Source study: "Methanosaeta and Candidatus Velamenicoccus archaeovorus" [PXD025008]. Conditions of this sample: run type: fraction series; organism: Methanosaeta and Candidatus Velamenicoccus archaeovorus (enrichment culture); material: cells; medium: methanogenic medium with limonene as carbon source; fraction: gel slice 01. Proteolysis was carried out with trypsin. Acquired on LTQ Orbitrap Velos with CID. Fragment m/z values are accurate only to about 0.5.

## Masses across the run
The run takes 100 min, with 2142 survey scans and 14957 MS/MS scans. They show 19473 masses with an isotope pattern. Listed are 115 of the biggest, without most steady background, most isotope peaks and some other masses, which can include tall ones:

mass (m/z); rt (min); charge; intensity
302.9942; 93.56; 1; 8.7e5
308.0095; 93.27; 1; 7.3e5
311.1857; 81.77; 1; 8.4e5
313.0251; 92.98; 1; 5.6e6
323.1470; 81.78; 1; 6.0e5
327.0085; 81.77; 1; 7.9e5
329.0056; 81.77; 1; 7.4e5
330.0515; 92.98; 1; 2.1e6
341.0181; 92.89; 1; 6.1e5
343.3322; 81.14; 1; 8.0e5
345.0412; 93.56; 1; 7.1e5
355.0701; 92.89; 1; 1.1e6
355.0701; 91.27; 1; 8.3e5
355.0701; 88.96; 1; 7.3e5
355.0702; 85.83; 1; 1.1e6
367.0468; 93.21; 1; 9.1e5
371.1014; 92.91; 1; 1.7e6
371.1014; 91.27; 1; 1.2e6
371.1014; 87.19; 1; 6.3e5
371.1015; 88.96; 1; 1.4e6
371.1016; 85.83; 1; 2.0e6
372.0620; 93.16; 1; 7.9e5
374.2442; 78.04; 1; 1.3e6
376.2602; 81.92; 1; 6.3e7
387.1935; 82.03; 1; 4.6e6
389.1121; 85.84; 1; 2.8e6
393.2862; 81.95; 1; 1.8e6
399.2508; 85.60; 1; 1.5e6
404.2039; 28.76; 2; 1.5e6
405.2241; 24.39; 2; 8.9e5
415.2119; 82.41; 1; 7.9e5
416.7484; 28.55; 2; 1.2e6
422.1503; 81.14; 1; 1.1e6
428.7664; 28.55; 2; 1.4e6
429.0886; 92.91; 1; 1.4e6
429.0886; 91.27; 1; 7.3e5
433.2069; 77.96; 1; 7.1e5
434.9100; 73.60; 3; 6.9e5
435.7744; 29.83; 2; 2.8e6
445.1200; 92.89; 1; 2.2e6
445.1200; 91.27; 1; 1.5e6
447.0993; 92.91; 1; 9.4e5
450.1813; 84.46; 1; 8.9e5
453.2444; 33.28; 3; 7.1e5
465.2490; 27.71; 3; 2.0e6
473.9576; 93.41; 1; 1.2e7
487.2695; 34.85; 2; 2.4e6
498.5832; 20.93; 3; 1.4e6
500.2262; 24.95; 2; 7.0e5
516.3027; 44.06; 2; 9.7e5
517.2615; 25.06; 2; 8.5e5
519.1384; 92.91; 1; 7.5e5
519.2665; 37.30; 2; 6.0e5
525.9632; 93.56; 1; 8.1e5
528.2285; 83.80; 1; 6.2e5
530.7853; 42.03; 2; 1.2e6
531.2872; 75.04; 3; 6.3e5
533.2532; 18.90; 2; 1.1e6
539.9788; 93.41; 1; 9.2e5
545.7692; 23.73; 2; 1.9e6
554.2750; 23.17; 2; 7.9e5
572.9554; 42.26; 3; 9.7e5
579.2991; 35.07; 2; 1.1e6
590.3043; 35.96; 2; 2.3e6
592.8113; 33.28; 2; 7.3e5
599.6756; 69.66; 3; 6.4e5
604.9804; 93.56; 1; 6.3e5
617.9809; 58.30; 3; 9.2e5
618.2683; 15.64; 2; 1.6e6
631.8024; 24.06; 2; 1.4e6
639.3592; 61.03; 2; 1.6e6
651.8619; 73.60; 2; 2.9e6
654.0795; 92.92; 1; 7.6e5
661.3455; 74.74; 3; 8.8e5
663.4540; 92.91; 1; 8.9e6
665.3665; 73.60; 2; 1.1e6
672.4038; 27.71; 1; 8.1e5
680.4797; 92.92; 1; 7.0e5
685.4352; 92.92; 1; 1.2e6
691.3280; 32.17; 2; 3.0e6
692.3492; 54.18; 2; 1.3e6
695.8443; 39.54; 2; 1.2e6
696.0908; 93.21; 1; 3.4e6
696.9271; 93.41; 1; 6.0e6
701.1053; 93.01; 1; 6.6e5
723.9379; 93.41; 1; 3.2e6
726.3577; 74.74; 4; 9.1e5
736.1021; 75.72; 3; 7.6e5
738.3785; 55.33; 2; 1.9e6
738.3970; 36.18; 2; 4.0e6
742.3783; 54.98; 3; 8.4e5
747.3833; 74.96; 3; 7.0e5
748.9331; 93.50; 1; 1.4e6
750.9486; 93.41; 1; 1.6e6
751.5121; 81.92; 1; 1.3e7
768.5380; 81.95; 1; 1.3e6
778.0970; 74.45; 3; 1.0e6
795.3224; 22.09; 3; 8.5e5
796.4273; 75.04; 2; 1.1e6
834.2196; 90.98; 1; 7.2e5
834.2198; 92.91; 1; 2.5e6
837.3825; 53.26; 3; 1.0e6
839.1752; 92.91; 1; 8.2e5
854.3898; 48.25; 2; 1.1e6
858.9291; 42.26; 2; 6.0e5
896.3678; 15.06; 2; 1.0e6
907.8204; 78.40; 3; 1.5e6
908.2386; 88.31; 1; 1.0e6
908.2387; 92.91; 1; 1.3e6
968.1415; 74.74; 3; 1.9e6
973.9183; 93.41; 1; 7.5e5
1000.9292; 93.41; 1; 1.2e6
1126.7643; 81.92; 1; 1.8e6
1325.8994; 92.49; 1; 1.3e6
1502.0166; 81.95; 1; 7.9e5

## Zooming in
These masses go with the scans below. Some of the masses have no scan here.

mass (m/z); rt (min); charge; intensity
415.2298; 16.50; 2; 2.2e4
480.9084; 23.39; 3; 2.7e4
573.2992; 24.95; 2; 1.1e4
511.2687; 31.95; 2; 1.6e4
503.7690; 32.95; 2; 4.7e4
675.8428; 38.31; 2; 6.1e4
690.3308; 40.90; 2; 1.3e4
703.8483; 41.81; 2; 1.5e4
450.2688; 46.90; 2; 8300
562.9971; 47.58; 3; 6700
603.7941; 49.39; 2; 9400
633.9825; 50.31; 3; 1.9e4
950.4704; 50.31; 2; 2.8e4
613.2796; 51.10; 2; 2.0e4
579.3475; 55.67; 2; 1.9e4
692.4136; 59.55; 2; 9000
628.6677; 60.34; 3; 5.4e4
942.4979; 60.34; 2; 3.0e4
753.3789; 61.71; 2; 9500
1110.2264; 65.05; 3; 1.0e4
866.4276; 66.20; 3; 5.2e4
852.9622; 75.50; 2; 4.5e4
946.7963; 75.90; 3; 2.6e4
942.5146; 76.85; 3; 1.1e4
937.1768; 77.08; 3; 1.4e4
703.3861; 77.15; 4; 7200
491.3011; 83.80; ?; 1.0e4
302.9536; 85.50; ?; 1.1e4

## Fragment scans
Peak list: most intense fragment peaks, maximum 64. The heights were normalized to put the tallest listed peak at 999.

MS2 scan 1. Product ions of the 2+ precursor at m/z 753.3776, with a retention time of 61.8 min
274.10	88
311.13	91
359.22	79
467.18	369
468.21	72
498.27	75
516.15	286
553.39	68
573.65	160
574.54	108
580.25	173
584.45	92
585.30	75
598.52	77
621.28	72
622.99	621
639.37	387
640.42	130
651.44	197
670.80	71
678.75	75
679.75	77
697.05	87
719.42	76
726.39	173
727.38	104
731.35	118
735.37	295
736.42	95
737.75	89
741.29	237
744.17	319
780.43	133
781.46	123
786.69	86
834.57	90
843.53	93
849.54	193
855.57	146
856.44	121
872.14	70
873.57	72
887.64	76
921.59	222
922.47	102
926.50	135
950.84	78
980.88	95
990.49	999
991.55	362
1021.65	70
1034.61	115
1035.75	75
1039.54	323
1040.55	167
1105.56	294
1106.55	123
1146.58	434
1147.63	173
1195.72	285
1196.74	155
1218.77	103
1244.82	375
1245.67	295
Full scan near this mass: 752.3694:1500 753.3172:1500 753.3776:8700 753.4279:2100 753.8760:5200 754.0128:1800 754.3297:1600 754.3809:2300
Identified fragments:
311.13 y2
467.18 y3
580.25 y4
651.44 y5
780.43 y6
990.49 y8
1105.56 y9
553.39 y9++
1218.77 y10
516.15 b5
726.39 b7
855.57 b8
926.50 b9
1039.54 b10
1195.72 b11
598.52 b11++
498.27 b5-H2O
1021.65 b10-H2O
744.17 precursor-H2O++
468.21 y3 isotope
727.38 b7 isotope
991.55 y8 isotope
1040.55 b10 isotope
1106.55 y9 isotope
1196.74 b11 isotope
Match: ASELDPIEALRYE [secure]

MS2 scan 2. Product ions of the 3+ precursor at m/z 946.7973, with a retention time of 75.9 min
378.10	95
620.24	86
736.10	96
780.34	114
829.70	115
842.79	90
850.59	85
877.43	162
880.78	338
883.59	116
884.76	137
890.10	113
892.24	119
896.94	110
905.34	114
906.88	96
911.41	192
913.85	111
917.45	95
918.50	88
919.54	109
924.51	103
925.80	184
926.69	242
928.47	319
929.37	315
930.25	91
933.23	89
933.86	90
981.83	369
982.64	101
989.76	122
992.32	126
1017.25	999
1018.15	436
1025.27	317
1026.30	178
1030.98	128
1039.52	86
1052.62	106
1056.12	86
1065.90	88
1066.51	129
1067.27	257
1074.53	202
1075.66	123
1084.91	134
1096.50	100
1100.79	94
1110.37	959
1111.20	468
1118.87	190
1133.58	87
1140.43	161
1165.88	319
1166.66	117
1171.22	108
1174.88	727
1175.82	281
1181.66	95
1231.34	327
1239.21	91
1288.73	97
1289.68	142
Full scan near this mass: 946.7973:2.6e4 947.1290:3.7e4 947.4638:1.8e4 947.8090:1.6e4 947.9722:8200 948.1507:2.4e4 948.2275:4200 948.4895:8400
Identified fragments:
780.34 y15++
880.78 y17++
981.83 y19++
1017.25 y20++
1066.51 y21++
1110.37 y22++
1174.88 y23++
1231.34 y24++
1288.73 y25++
378.10 b3
620.24 b5
877.43 b8
1239.21 b24++
Match: M(ox)DDLESVASDLSAVLGSVSPIKDMQSK [probable]

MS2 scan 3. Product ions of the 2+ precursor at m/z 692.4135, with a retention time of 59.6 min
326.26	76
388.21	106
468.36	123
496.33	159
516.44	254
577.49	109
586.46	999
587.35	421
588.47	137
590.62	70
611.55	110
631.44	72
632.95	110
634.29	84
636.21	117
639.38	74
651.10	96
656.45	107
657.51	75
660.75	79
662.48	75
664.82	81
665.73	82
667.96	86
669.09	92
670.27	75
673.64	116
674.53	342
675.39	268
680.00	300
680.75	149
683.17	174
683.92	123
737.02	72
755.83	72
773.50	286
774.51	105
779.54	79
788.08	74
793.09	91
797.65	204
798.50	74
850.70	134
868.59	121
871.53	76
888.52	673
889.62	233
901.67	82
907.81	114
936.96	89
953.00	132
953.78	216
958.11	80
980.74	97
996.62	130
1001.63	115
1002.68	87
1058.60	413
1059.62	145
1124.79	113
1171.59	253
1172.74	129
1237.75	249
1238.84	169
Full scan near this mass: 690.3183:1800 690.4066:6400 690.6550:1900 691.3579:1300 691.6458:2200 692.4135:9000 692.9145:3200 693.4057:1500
Identified fragments:
388.21 y3
516.44 y4
773.50 y7
888.52 y8
1001.63 y9
1058.60 y10
1171.59 y11
586.46 y11++
326.26 b3
496.33 b5
611.55 b6
797.65 b8
868.59 b9
996.62 b10
1124.79 b11
1237.75 b12
871.53 y8-NH3
779.54 b8-H2O
468.36 a5
774.51 y7 isotope
798.50 b8 isotope
889.62 y8 isotope
1002.68 y9 isotope
1059.62 y10 isotope
1172.74 y11 isotope
1238.84 b12 isotope
Match: VLLGLDSVAQQIK [secure]

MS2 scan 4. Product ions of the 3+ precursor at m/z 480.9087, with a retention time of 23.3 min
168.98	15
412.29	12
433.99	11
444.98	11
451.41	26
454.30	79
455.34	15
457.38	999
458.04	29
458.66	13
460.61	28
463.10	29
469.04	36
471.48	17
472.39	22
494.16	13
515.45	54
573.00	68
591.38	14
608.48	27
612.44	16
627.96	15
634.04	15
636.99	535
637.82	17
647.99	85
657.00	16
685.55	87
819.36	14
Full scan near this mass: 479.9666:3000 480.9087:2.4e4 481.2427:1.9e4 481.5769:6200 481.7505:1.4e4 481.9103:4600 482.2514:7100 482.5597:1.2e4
Identified fragments:
454.30 y4
515.45 y9++
573.00 y10++
608.48 y11++
636.99 y12++
685.55 y13++
457.38 y13+++
647.99 b13++
455.34 y4 isotope
Match: APGADYSSTHPPLK [secure]

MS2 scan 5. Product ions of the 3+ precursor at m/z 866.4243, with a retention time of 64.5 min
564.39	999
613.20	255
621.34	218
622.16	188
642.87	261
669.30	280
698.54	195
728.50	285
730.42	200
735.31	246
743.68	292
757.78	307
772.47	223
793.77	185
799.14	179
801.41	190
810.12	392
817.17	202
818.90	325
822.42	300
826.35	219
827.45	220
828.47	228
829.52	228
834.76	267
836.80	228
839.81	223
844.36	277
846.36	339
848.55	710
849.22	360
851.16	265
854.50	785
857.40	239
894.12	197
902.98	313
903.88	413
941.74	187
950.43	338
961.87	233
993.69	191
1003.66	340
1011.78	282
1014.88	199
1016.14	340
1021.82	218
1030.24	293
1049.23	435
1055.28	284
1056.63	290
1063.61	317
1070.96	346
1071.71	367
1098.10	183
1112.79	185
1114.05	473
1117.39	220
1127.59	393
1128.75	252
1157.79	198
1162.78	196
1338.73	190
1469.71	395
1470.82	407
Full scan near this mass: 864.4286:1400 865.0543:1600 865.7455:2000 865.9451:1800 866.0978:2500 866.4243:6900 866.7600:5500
Identified fragments:
1127.59 y11
564.39 y11++
621.34 y12++
728.50 y14++
810.12 y15++
902.98 y16++
1469.71 b12
735.31 b12++
894.12 y16-H2O++
1128.75 y11 isotope
1470.82 b12 isotope
Match: YNITNSVWYTLNPPPSSVTTDAR with an M+1 precursor [outside chance]; YN(deam)ITNSVWYTLNPPPSSVTTDAR [outside chance]; YNITN(deam)SVWYTLNPPPSSVTTDAR [outside chance]

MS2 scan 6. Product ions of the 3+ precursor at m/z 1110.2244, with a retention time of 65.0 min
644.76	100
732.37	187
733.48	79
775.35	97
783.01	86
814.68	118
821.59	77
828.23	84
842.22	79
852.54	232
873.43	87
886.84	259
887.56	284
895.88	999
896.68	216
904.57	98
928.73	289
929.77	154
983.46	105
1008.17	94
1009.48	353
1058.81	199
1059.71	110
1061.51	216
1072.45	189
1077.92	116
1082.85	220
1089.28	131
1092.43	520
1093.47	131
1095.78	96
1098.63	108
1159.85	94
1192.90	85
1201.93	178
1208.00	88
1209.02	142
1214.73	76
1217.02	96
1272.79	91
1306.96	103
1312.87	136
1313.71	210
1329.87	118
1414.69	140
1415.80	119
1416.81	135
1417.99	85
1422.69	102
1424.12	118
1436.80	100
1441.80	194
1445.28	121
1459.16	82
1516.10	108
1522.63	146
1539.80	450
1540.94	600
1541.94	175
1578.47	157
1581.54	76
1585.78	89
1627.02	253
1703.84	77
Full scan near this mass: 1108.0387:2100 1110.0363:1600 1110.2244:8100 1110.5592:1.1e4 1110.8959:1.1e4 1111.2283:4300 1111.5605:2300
Identified fragments:
1703.84 y16
852.54 y16++
895.88 y17++
1009.48 y20++
1209.02 y24++
1459.16 y30++
1422.69 b16-NH3
Match: AEVLNGGQGSVSIVGAVSPAGGDFTEPVTQN(deam)TLR [uncertain]; AEVLN(deam)GGQGSVSIVGAVSPAGGDFTEPVTQNTLR [outside chance]; AEVLNGGQGSVSIVGAVSPAGGDFTEPVTQ(deam)NTLR [outside chance]
Same sequence; the site is what is uncertain.

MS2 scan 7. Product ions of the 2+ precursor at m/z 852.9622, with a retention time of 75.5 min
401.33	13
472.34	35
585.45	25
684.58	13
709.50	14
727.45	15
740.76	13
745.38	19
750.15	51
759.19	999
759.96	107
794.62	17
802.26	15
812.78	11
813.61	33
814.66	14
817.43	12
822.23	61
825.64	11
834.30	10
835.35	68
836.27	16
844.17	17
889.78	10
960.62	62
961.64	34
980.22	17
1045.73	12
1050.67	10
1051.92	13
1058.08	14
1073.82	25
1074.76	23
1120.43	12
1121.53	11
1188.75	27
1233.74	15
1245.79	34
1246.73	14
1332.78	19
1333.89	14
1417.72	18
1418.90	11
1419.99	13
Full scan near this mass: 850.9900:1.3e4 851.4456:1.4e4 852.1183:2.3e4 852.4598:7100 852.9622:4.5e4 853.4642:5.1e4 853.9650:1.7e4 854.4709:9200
Identified fragments:
401.33 y3
472.34 y4
585.45 y5
813.61 y7
960.62 y8
1073.82 y9
1188.75 y10
1245.79 y11
759.19 y14++
745.38 b8
1417.72 b14
750.15 y14-H2O++
814.66 y7 isotope
961.64 y8 isotope
1246.73 y11 isotope
1418.90 b14 isotope
Match: TSPSSGDIFEVLAILR [secure]

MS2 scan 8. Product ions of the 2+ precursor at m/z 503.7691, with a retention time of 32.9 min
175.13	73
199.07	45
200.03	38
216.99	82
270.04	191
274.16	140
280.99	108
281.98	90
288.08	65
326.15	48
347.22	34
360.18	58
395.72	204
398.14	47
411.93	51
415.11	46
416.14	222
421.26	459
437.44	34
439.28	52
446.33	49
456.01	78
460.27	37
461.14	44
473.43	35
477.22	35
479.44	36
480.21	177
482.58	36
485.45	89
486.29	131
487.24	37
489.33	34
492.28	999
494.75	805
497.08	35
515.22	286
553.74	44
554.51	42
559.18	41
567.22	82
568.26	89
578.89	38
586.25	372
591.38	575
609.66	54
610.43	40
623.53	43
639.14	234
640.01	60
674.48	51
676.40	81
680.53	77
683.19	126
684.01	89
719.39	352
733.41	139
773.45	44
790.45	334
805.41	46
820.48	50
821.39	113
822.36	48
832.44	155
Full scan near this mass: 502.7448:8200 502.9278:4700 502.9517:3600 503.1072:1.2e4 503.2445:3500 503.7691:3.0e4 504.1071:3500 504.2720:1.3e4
Identified fragments:
175.13 y1
274.16 y2
421.26 y3
492.28 y4
591.38 y5
719.39 y6
360.18 y6++
790.45 y7
395.72 y7++
216.99 b2
288.08 b3
416.14 b4
515.22 b5
586.25 b6
733.41 b7
832.44 b8
773.45 y7-NH3
199.07 b2-H2O
270.04 b3-H2O
398.14 b4-H2O
568.26 b6-H2O
494.75 precursor-H2O++
Match: DTAQVAFVR [secure]

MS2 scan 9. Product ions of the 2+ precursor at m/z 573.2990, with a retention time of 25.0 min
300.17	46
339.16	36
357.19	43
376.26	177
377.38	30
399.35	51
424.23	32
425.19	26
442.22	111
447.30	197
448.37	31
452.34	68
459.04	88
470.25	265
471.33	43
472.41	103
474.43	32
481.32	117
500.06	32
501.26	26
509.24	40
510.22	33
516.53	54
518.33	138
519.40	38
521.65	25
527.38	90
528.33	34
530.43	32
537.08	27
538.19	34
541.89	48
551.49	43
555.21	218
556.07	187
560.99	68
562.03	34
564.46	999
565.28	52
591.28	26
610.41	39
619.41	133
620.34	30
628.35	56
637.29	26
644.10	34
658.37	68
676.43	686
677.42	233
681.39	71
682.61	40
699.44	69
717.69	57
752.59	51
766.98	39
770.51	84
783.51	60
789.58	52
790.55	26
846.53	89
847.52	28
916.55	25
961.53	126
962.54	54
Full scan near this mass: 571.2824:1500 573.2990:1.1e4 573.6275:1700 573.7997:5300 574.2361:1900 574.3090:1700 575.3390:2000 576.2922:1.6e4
Identified fragments:
376.26 y4
447.30 y5
518.33 y6
619.41 y7
676.43 y8
789.58 y9
846.53 y10
961.53 y11
481.32 y11++
300.17 b3
357.19 b4
470.25 b5
527.38 b6
628.35 b7
699.44 b8
770.51 b9
658.37 y8-H2O
472.41 y11-H2O++
452.34 b5-H2O
509.24 b6-H2O
610.41 b7-H2O
681.39 b8-H2O
564.46 precursor-H2O++
377.38 y4 isotope
448.37 y5 isotope
471.33 b5 isotope
519.40 y6 isotope
528.33 b6 isotope
620.34 y7 isotope
677.42 y8 isotope
790.55 y9 isotope
847.52 y10 isotope
962.54 y11 isotope
Match: LADGLGTAAGGSR [secure]

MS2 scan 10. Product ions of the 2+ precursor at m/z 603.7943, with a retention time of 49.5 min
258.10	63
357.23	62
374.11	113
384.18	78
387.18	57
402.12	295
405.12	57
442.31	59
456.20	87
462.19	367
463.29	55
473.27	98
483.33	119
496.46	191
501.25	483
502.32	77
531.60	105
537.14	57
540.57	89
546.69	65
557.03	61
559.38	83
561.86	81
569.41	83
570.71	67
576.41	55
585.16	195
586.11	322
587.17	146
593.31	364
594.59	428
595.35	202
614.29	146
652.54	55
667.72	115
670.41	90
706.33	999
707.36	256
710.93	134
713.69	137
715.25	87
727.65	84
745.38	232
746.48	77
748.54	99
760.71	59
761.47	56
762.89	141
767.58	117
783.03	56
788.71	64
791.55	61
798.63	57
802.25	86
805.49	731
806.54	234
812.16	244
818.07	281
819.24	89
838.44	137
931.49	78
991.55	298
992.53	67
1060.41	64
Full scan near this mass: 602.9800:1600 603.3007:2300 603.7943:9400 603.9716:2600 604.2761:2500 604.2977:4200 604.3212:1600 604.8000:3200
Identified fragments:
405.12 y3
462.19 y4
593.31 y5
706.33 y6
805.49 y7
991.55 y8
496.46 y8++
402.12 b4
501.25 b5
614.29 b6
745.38 b7
802.25 b8
931.49 b9
1060.41 b10
258.10 y2-H2O
387.18 y3-H2O
384.18 b4-H2O
483.33 b5-H2O
374.11 a4
473.27 a5
594.59 precursor-H2O++
463.29 y4 isotope
502.32 b5 isotope
707.36 y6 isotope
746.48 b7 isotope
806.54 y7 isotope
992.53 y8 isotope
Match: SGAWVLMGEEK [secure]

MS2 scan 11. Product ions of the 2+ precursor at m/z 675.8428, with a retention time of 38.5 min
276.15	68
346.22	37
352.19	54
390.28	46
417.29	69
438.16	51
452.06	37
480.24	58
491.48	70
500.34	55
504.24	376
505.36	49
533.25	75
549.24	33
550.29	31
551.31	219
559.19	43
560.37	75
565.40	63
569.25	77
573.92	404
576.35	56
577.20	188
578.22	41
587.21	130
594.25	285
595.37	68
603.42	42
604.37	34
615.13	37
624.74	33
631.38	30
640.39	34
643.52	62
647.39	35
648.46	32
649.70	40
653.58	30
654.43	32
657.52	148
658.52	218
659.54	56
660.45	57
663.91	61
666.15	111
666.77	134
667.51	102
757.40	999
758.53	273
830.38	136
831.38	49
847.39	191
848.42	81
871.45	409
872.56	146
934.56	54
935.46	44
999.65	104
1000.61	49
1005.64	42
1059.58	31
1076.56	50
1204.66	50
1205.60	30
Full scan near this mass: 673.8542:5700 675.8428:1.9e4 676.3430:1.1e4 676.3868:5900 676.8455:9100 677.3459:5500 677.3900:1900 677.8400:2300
Identified fragments: nothing assigned
Match: no peptide assigned

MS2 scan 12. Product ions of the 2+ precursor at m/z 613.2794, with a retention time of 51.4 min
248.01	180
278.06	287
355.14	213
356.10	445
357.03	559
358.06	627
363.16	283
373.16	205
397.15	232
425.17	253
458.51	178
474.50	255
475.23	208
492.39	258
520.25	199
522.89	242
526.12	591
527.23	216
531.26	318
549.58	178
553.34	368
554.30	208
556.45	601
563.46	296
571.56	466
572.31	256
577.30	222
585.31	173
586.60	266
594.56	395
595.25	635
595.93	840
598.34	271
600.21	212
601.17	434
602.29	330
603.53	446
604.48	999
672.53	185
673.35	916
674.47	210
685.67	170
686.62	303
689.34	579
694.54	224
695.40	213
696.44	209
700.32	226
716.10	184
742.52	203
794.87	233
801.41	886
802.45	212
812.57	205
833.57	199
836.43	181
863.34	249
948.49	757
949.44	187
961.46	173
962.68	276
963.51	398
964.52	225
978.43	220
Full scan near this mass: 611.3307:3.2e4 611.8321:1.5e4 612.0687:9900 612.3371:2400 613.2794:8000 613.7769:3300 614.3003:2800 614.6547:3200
Identified fragments:
248.01 y2
363.16 y3
526.12 y4
673.35 y5
801.41 y6
948.49 y7
556.45 y8++
278.06 b3
425.17 b4
553.34 b5
700.32 b6
863.34 b7
978.43 b8
961.46 b8-NH3
397.15 a4
604.48 precursor-H2O++
527.23 y4 isotope
674.47 y5 isotope
802.45 y6 isotope
949.44 y7 isotope
Match: GGYFQFYDTK [secure]

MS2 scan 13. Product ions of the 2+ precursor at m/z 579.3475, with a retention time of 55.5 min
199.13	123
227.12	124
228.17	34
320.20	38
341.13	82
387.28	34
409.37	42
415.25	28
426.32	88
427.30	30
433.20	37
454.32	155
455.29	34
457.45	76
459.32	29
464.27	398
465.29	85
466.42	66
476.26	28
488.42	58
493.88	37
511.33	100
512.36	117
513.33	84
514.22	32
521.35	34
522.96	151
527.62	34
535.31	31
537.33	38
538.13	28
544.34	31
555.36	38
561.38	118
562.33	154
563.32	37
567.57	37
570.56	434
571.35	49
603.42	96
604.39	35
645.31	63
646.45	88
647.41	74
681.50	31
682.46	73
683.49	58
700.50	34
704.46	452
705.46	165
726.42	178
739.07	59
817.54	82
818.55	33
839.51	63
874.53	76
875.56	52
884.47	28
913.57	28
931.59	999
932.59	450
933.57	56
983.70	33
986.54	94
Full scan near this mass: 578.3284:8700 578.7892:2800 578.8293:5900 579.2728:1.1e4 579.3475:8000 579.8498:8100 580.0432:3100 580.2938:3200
Identified fragments:
387.28 y3
488.42 y4
603.42 y5
704.46 y6
817.54 y7
409.37 y7++
874.53 y8
931.59 y9
522.96 y10++
227.12 b2
341.13 b4
454.32 b5
555.36 b6
884.47 b9
983.70 b10
913.57 y9-H2O
537.33 b6-H2O
199.13 a2
426.32 a5
570.56 precursor-H2O++
455.29 b5 isotope
604.39 y5 isotope
705.46 y6 isotope
818.55 y7 isotope
875.56 y8 isotope
932.59 y9 isotope
Match: LLGGLTDTLVR [secure]

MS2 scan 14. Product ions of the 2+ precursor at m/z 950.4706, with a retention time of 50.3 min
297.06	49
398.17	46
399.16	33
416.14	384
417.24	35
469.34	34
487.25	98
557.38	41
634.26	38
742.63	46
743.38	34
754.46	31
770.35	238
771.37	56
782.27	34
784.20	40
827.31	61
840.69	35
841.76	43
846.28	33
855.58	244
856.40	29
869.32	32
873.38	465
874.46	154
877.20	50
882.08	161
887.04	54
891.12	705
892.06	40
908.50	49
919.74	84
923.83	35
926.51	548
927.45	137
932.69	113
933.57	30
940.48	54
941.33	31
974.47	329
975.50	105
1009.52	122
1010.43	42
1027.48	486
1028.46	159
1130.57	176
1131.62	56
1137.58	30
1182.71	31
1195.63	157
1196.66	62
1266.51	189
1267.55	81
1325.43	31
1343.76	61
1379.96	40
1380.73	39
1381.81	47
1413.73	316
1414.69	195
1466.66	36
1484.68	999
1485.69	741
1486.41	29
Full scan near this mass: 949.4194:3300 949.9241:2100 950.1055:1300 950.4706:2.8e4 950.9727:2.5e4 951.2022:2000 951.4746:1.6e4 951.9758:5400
Identified fragments:
416.14 y4
487.25 y5
634.26 y6
873.38 y9
974.47 y10
1130.57 y12
1343.76 y15
557.38 b6
770.35 b9
827.31 b10
926.51 b11
1027.48 b12
1195.63 b14
1266.51 b15
1413.73 b16
1484.68 b17
855.58 b19++
891.12 b20++
398.17 y4-H2O
908.50 b11-H2O
1009.52 b12-H2O
1466.66 b17-H2O
882.08 b20-H2O++
417.24 y4 isotope
771.37 b9 isotope
874.46 y9 isotope
927.45 b11 isotope
975.50 y10 isotope
1010.43 b12-H2O isotope
1028.46 b12 isotope
1131.62 y12 isotope
1196.66 b14 isotope
1267.55 b15 isotope
1414.69 b16 isotope
1485.69 b17 isotope
Match: AGGHSFGGVGVTPAAFAPQAT [secure]

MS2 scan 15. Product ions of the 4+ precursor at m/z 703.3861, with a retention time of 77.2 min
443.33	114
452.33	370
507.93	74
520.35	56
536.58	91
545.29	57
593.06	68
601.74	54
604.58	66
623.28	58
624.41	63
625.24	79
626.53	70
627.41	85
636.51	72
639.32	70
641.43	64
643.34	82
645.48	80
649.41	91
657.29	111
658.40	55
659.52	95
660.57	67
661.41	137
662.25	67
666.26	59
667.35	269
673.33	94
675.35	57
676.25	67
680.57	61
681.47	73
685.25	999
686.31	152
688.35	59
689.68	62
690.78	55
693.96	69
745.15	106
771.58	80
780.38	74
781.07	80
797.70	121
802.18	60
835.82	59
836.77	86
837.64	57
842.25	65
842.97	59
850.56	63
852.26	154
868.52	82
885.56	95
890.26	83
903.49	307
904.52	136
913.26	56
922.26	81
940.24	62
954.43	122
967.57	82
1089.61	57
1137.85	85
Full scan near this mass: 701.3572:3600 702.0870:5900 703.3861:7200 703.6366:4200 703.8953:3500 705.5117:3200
Identified fragments:
520.35 y4
903.49 y8
452.33 y8++
1089.61 y10
545.29 y10++
645.48 y12++
745.15 y14++
922.26 y18++
627.41 b6
868.52 b9
967.57 b10
1137.85 b12
661.41 b14++
954.43 b20++
850.56 b9-H2O
852.26 b18-H2O++
904.52 y8 isotope
Match: DGLVEIGLAVGIIAAQSIGEPGTQLTMR with an M+1 precursor [probable]

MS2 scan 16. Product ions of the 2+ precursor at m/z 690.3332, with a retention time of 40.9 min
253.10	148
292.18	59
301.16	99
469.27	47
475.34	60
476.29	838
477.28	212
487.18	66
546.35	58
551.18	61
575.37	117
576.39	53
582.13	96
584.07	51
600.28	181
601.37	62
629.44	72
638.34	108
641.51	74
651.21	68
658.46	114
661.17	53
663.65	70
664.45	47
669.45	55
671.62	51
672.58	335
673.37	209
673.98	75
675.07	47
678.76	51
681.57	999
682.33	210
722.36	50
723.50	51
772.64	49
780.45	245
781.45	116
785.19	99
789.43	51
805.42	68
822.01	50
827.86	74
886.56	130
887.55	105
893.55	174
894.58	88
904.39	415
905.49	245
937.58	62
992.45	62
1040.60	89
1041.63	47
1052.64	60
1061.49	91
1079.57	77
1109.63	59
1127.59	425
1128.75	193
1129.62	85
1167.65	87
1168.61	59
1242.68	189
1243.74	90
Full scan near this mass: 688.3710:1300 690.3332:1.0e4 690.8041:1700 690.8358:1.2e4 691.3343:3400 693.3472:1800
Identified fragments:
301.16 y3
475.34 y5
546.35 y6
780.45 y8
893.55 y9
1040.60 y10
1127.59 y11
1242.68 y12
253.10 b2
487.18 b4
600.28 b5
905.49 b8
992.45 b9
1079.57 b10
1109.63 y11-H2O
469.27 b4-H2O
669.45 b6-H2O
1061.49 b10-H2O
681.57 precursor-H2O++
601.37 b5 isotope
781.45 y8 isotope
894.58 y9 isotope
1041.63 y10 isotope
1128.75 y11 isotope
1243.74 y12 isotope
Match: HDSFISFASSPGK [secure]

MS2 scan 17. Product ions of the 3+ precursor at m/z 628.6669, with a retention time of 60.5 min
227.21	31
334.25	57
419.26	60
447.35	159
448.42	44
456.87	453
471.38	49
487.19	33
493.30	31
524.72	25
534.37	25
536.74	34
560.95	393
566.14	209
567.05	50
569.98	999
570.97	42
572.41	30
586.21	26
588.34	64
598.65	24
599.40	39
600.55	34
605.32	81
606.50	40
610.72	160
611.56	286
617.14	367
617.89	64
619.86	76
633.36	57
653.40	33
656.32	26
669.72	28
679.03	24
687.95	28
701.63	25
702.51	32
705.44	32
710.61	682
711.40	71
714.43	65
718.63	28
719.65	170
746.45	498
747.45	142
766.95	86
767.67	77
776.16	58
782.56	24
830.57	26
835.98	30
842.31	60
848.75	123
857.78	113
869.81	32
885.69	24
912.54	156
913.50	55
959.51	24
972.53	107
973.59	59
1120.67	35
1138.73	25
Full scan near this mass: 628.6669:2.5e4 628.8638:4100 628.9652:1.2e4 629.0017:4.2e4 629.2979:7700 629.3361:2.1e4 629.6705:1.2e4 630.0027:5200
Identified fragments:
471.38 y4
599.40 y5
714.43 y6
912.54 y8
456.87 y8++
1138.73 y10
569.98 y10++
719.65 y12++
776.16 y13++
857.78 y14++
334.25 b3
447.35 b4
633.36 b5
746.45 b6
972.53 b8
560.95 y10-H2O++
710.61 y12-H2O++
766.95 y13-H2O++
848.75 y14-H2O++
605.32 a5
448.42 b4 isotope
747.45 b6 isotope
913.50 y8 isotope
973.59 b8 isotope
Match: VAYIWIPEPTDQPVQK [secure]

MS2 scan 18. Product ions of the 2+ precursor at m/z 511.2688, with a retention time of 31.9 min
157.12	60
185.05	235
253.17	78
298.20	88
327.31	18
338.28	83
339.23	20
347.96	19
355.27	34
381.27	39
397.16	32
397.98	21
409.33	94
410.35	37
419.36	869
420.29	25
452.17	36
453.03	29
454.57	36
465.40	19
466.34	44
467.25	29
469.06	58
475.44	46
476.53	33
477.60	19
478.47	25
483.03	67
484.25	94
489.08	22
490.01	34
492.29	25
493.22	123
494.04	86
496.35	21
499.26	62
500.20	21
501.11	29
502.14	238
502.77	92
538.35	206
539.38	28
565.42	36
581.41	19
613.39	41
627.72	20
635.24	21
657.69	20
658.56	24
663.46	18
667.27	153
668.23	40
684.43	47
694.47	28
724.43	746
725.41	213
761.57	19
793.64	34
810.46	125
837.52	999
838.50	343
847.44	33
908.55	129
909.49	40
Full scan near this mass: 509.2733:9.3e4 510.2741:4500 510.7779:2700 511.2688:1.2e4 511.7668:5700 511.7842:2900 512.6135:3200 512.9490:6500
Identified fragments:
338.28 y2
409.33 y3
538.35 y4
667.27 y5
724.43 y6
837.52 y7
419.36 y7++
908.55 y8
185.05 b2
298.20 b3
355.27 b4
484.25 b5
613.39 b6
684.43 b7
847.44 b8
466.34 b5-H2O
502.14 precursor-H2O++
539.38 y4 isotope
668.23 y5 isotope
725.41 y6 isotope
838.50 y7 isotope
909.49 y8 isotope
Match: IALGEEAYR [secure]

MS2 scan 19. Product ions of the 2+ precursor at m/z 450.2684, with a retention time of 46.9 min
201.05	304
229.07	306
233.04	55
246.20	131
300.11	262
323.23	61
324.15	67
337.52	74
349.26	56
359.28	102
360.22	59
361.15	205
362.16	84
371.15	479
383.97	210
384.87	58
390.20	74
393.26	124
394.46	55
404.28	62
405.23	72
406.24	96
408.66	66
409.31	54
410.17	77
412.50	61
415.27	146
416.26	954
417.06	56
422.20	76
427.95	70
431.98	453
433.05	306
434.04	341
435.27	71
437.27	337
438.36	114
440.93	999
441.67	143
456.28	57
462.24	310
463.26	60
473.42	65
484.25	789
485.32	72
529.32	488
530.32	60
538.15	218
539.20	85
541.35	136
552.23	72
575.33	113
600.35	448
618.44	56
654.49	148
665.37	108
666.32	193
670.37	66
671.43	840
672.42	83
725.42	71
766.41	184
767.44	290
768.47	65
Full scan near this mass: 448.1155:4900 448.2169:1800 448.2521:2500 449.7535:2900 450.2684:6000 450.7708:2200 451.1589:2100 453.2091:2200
Identified fragments:
246.20 y2
359.28 y3
416.26 y4
529.32 y5
600.35 y6
671.43 y7
229.07 b2
300.11 b3
371.15 b4
484.25 b5
541.35 b6
725.42 b8
767.44 y8-NH3
201.05 a2
456.28 a5
440.93 precursor-H2O++
417.06 y4 isotope
485.32 b5 isotope
530.32 y5 isotope
672.42 y7 isotope
768.47 y8-NH3 isotope
Match: DLAALGIAR [secure]

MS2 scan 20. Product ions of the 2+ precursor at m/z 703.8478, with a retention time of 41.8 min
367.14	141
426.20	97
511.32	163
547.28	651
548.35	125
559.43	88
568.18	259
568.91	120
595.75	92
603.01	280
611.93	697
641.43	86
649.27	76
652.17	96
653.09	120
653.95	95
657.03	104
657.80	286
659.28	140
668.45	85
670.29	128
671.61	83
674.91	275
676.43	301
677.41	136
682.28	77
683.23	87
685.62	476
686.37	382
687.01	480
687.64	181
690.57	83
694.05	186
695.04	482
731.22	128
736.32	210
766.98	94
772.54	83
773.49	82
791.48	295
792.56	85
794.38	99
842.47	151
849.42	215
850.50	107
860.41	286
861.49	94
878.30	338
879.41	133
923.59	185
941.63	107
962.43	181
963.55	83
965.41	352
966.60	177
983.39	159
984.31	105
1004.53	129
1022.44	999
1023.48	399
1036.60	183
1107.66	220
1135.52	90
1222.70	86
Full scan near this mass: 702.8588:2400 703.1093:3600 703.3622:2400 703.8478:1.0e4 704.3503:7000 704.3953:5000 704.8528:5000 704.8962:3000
Identified fragments:
547.28 y4
676.43 y5
791.48 y6
878.30 y7
965.41 y8
1022.44 y9
1135.52 y10
1222.70 y11
611.93 y11++
668.45 y12++
860.41 b9
367.14 b4-H2O
511.32 b6-H2O
842.47 b9-H2O
659.28 y5-NH3 or y12-H2O++
695.04 precursor-H2O++
548.35 y4 isotope
677.41 y5 isotope
792.56 y6 isotope
861.49 b9 isotope
879.41 y7 isotope
966.60 y8 isotope
1023.48 y9 isotope
Match: ALSIGSSDEPQFR [secure]

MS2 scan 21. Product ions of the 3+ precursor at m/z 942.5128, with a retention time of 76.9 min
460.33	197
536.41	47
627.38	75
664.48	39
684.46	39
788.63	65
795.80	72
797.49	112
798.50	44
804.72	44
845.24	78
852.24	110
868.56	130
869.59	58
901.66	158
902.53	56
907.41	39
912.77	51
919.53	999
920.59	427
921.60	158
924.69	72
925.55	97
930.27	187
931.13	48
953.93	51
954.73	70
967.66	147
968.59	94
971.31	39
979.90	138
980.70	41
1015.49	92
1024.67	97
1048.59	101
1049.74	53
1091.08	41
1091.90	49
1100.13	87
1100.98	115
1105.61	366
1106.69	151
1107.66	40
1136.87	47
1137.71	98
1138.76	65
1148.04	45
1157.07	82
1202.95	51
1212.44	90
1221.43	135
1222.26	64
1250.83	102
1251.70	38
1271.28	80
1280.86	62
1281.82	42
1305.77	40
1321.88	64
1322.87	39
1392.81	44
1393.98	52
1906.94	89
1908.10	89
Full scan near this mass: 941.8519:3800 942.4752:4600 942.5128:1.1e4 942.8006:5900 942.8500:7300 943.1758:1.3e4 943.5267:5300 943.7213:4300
Identified fragments:
536.41 y4
664.48 y5
919.53 y8
460.33 y8++
1048.59 y9
1105.61 y10
1305.77 y12
788.63 y15++
845.24 y16++
901.66 y17++
930.27 y18++
979.90 y19++
1015.49 y20++
1100.13 y22++
1157.07 y23++
1221.43 y24++
627.38 b6
684.46 b7
797.49 b8
868.56 b9
967.66 b10
1024.67 b11
1137.71 b12
1250.83 b13
1321.88 b14
1392.81 b15
804.72 b17++
1212.44 y24-H2O++
852.24 b18-H2O++
1136.87 b24-H2O++
798.50 b8 isotope
869.59 b9 isotope
920.59 y8 isotope
968.59 b10 isotope
1049.74 y9 isotope
1106.69 y10 isotope
1138.76 b12 isotope
1251.70 b13 isotope
1322.87 b14 isotope
Match: DGLVEIGLAVGIIAAQSIGEPGTQLTM(ox)R [probable]

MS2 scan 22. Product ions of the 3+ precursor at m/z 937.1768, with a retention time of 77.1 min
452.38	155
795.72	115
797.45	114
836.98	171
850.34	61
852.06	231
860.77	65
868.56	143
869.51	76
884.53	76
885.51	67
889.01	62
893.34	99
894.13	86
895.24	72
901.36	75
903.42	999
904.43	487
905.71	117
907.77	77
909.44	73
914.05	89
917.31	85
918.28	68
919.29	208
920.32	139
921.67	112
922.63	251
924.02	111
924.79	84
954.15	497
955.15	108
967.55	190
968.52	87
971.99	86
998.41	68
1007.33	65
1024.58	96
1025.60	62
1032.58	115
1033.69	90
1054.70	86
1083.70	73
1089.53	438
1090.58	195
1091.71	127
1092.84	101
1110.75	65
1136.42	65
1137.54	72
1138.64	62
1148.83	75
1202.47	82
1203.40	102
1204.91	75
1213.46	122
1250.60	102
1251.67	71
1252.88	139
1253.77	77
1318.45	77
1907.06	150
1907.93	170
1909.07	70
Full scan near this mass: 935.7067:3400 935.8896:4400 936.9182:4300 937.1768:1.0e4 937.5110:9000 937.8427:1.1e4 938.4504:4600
Compared with scan 21, the neutral mass is about 16.01 Da lighter. Recurring here: that scan's b8, b9, b10, b11, b12 and b13. Moved by the same mass, divided by the ion's charge: scan 21's y8 to 903.42, y8++ to 452.38, y9 to 1032.58, y10 to 1089.53, y16++ to 836.98.
Identified fragments:
903.42 y8
452.38 y8++
1032.58 y9
1089.53 y10
836.98 y16++
893.34 y17++
971.99 y19++
1007.33 y20++
1148.83 y23++
1213.46 y24++
797.45 b8
868.56 b9
967.55 b10
1024.58 b11
1137.54 b12
1250.60 b13
1907.06 b20
954.15 b20++
1252.88 b26++
1318.45 b27++
884.53 y17-H2O++
1054.70 y21-H2O++
795.72 b17-H2O++
852.06 b18-H2O++
1202.47 b25++ or y11
869.51 b9 isotope
904.43 y8 isotope
968.52 b10 isotope
1025.60 b11 isotope
1033.69 y9 isotope
1090.58 y10 isotope
1138.64 b12 isotope
1251.67 b13 isotope
1907.93 b20 isotope
Match: DGLVEIGLAVGIIAAQSIGEPGTQLTMR [probable]

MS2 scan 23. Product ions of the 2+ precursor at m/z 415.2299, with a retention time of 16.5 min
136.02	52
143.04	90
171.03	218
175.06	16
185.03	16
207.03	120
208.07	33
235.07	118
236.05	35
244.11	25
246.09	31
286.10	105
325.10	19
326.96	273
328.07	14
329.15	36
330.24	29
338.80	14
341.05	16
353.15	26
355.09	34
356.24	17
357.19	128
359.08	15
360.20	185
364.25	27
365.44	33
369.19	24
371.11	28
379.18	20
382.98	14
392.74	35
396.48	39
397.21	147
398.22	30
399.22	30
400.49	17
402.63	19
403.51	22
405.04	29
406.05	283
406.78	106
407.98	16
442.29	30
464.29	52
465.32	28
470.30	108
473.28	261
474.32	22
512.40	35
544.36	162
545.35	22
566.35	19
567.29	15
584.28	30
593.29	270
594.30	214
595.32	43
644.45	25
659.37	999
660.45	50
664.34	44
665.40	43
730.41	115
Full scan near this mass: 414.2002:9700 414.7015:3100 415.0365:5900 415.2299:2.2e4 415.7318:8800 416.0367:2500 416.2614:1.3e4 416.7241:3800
Identified fragments:
246.09 y2
360.20 y3
473.28 y4
544.36 y5
659.37 y6
730.41 y7
171.03 b2
286.10 b3
357.19 b4
470.30 b5
584.28 b6
143.04 a2
329.15 a4
442.29 a5
406.05 precursor-H2O++
474.32 y4 isotope
545.35 y5 isotope
660.45 y6 isotope
Match: VADALNAR [secure]

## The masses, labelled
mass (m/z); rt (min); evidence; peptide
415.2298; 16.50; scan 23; VADALNAR
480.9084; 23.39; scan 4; APGADYSSTHPPLK
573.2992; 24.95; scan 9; LADGLGTAAGGSR
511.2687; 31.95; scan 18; IALGEEAYR
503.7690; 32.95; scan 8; DTAQVAFVR
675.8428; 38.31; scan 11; unknown
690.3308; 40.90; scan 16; HDSFISFASSPGK
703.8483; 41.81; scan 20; ALSIGSSDEPQFR
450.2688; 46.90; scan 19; DLAALGIAR
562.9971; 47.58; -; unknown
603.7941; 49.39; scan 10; SGAWVLMGEEK
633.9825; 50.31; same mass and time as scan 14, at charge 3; AGGHSFGGVGVTPAAFAPQAT
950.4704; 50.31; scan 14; AGGHSFGGVGVTPAAFAPQAT
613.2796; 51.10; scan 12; GGYFQFYDTK
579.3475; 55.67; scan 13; LLGGLTDTLVR
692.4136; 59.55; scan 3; VLLGLDSVAQQIK
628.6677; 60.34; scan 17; VAYIWIPEPTDQPVQK
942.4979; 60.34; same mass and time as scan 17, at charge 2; VAYIWIPEPTDQPVQK
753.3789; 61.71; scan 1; ASELDPIEALRYE
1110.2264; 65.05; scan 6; AEVLNGGQGSVSIVGAVSPAGGDFTEPVTQN(deam)TLR (site uncertain)
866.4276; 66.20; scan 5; YNITNSVWYTLNPPPSSVTTDAR with an M+1 precursor (only a guess)
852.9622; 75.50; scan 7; TSPSSGDIFEVLAILR
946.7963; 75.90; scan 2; M(ox)DDLESVASDLSAVLGSVSPIKDMQSK
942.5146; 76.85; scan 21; DGLVEIGLAVGIIAAQSIGEPGTQLTM(ox)R
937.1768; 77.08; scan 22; DGLVEIGLAVGIIAAQSIGEPGTQLTMR
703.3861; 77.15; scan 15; DGLVEIGLAVGIIAAQSIGEPGTQLTMR with an M+1 precursor
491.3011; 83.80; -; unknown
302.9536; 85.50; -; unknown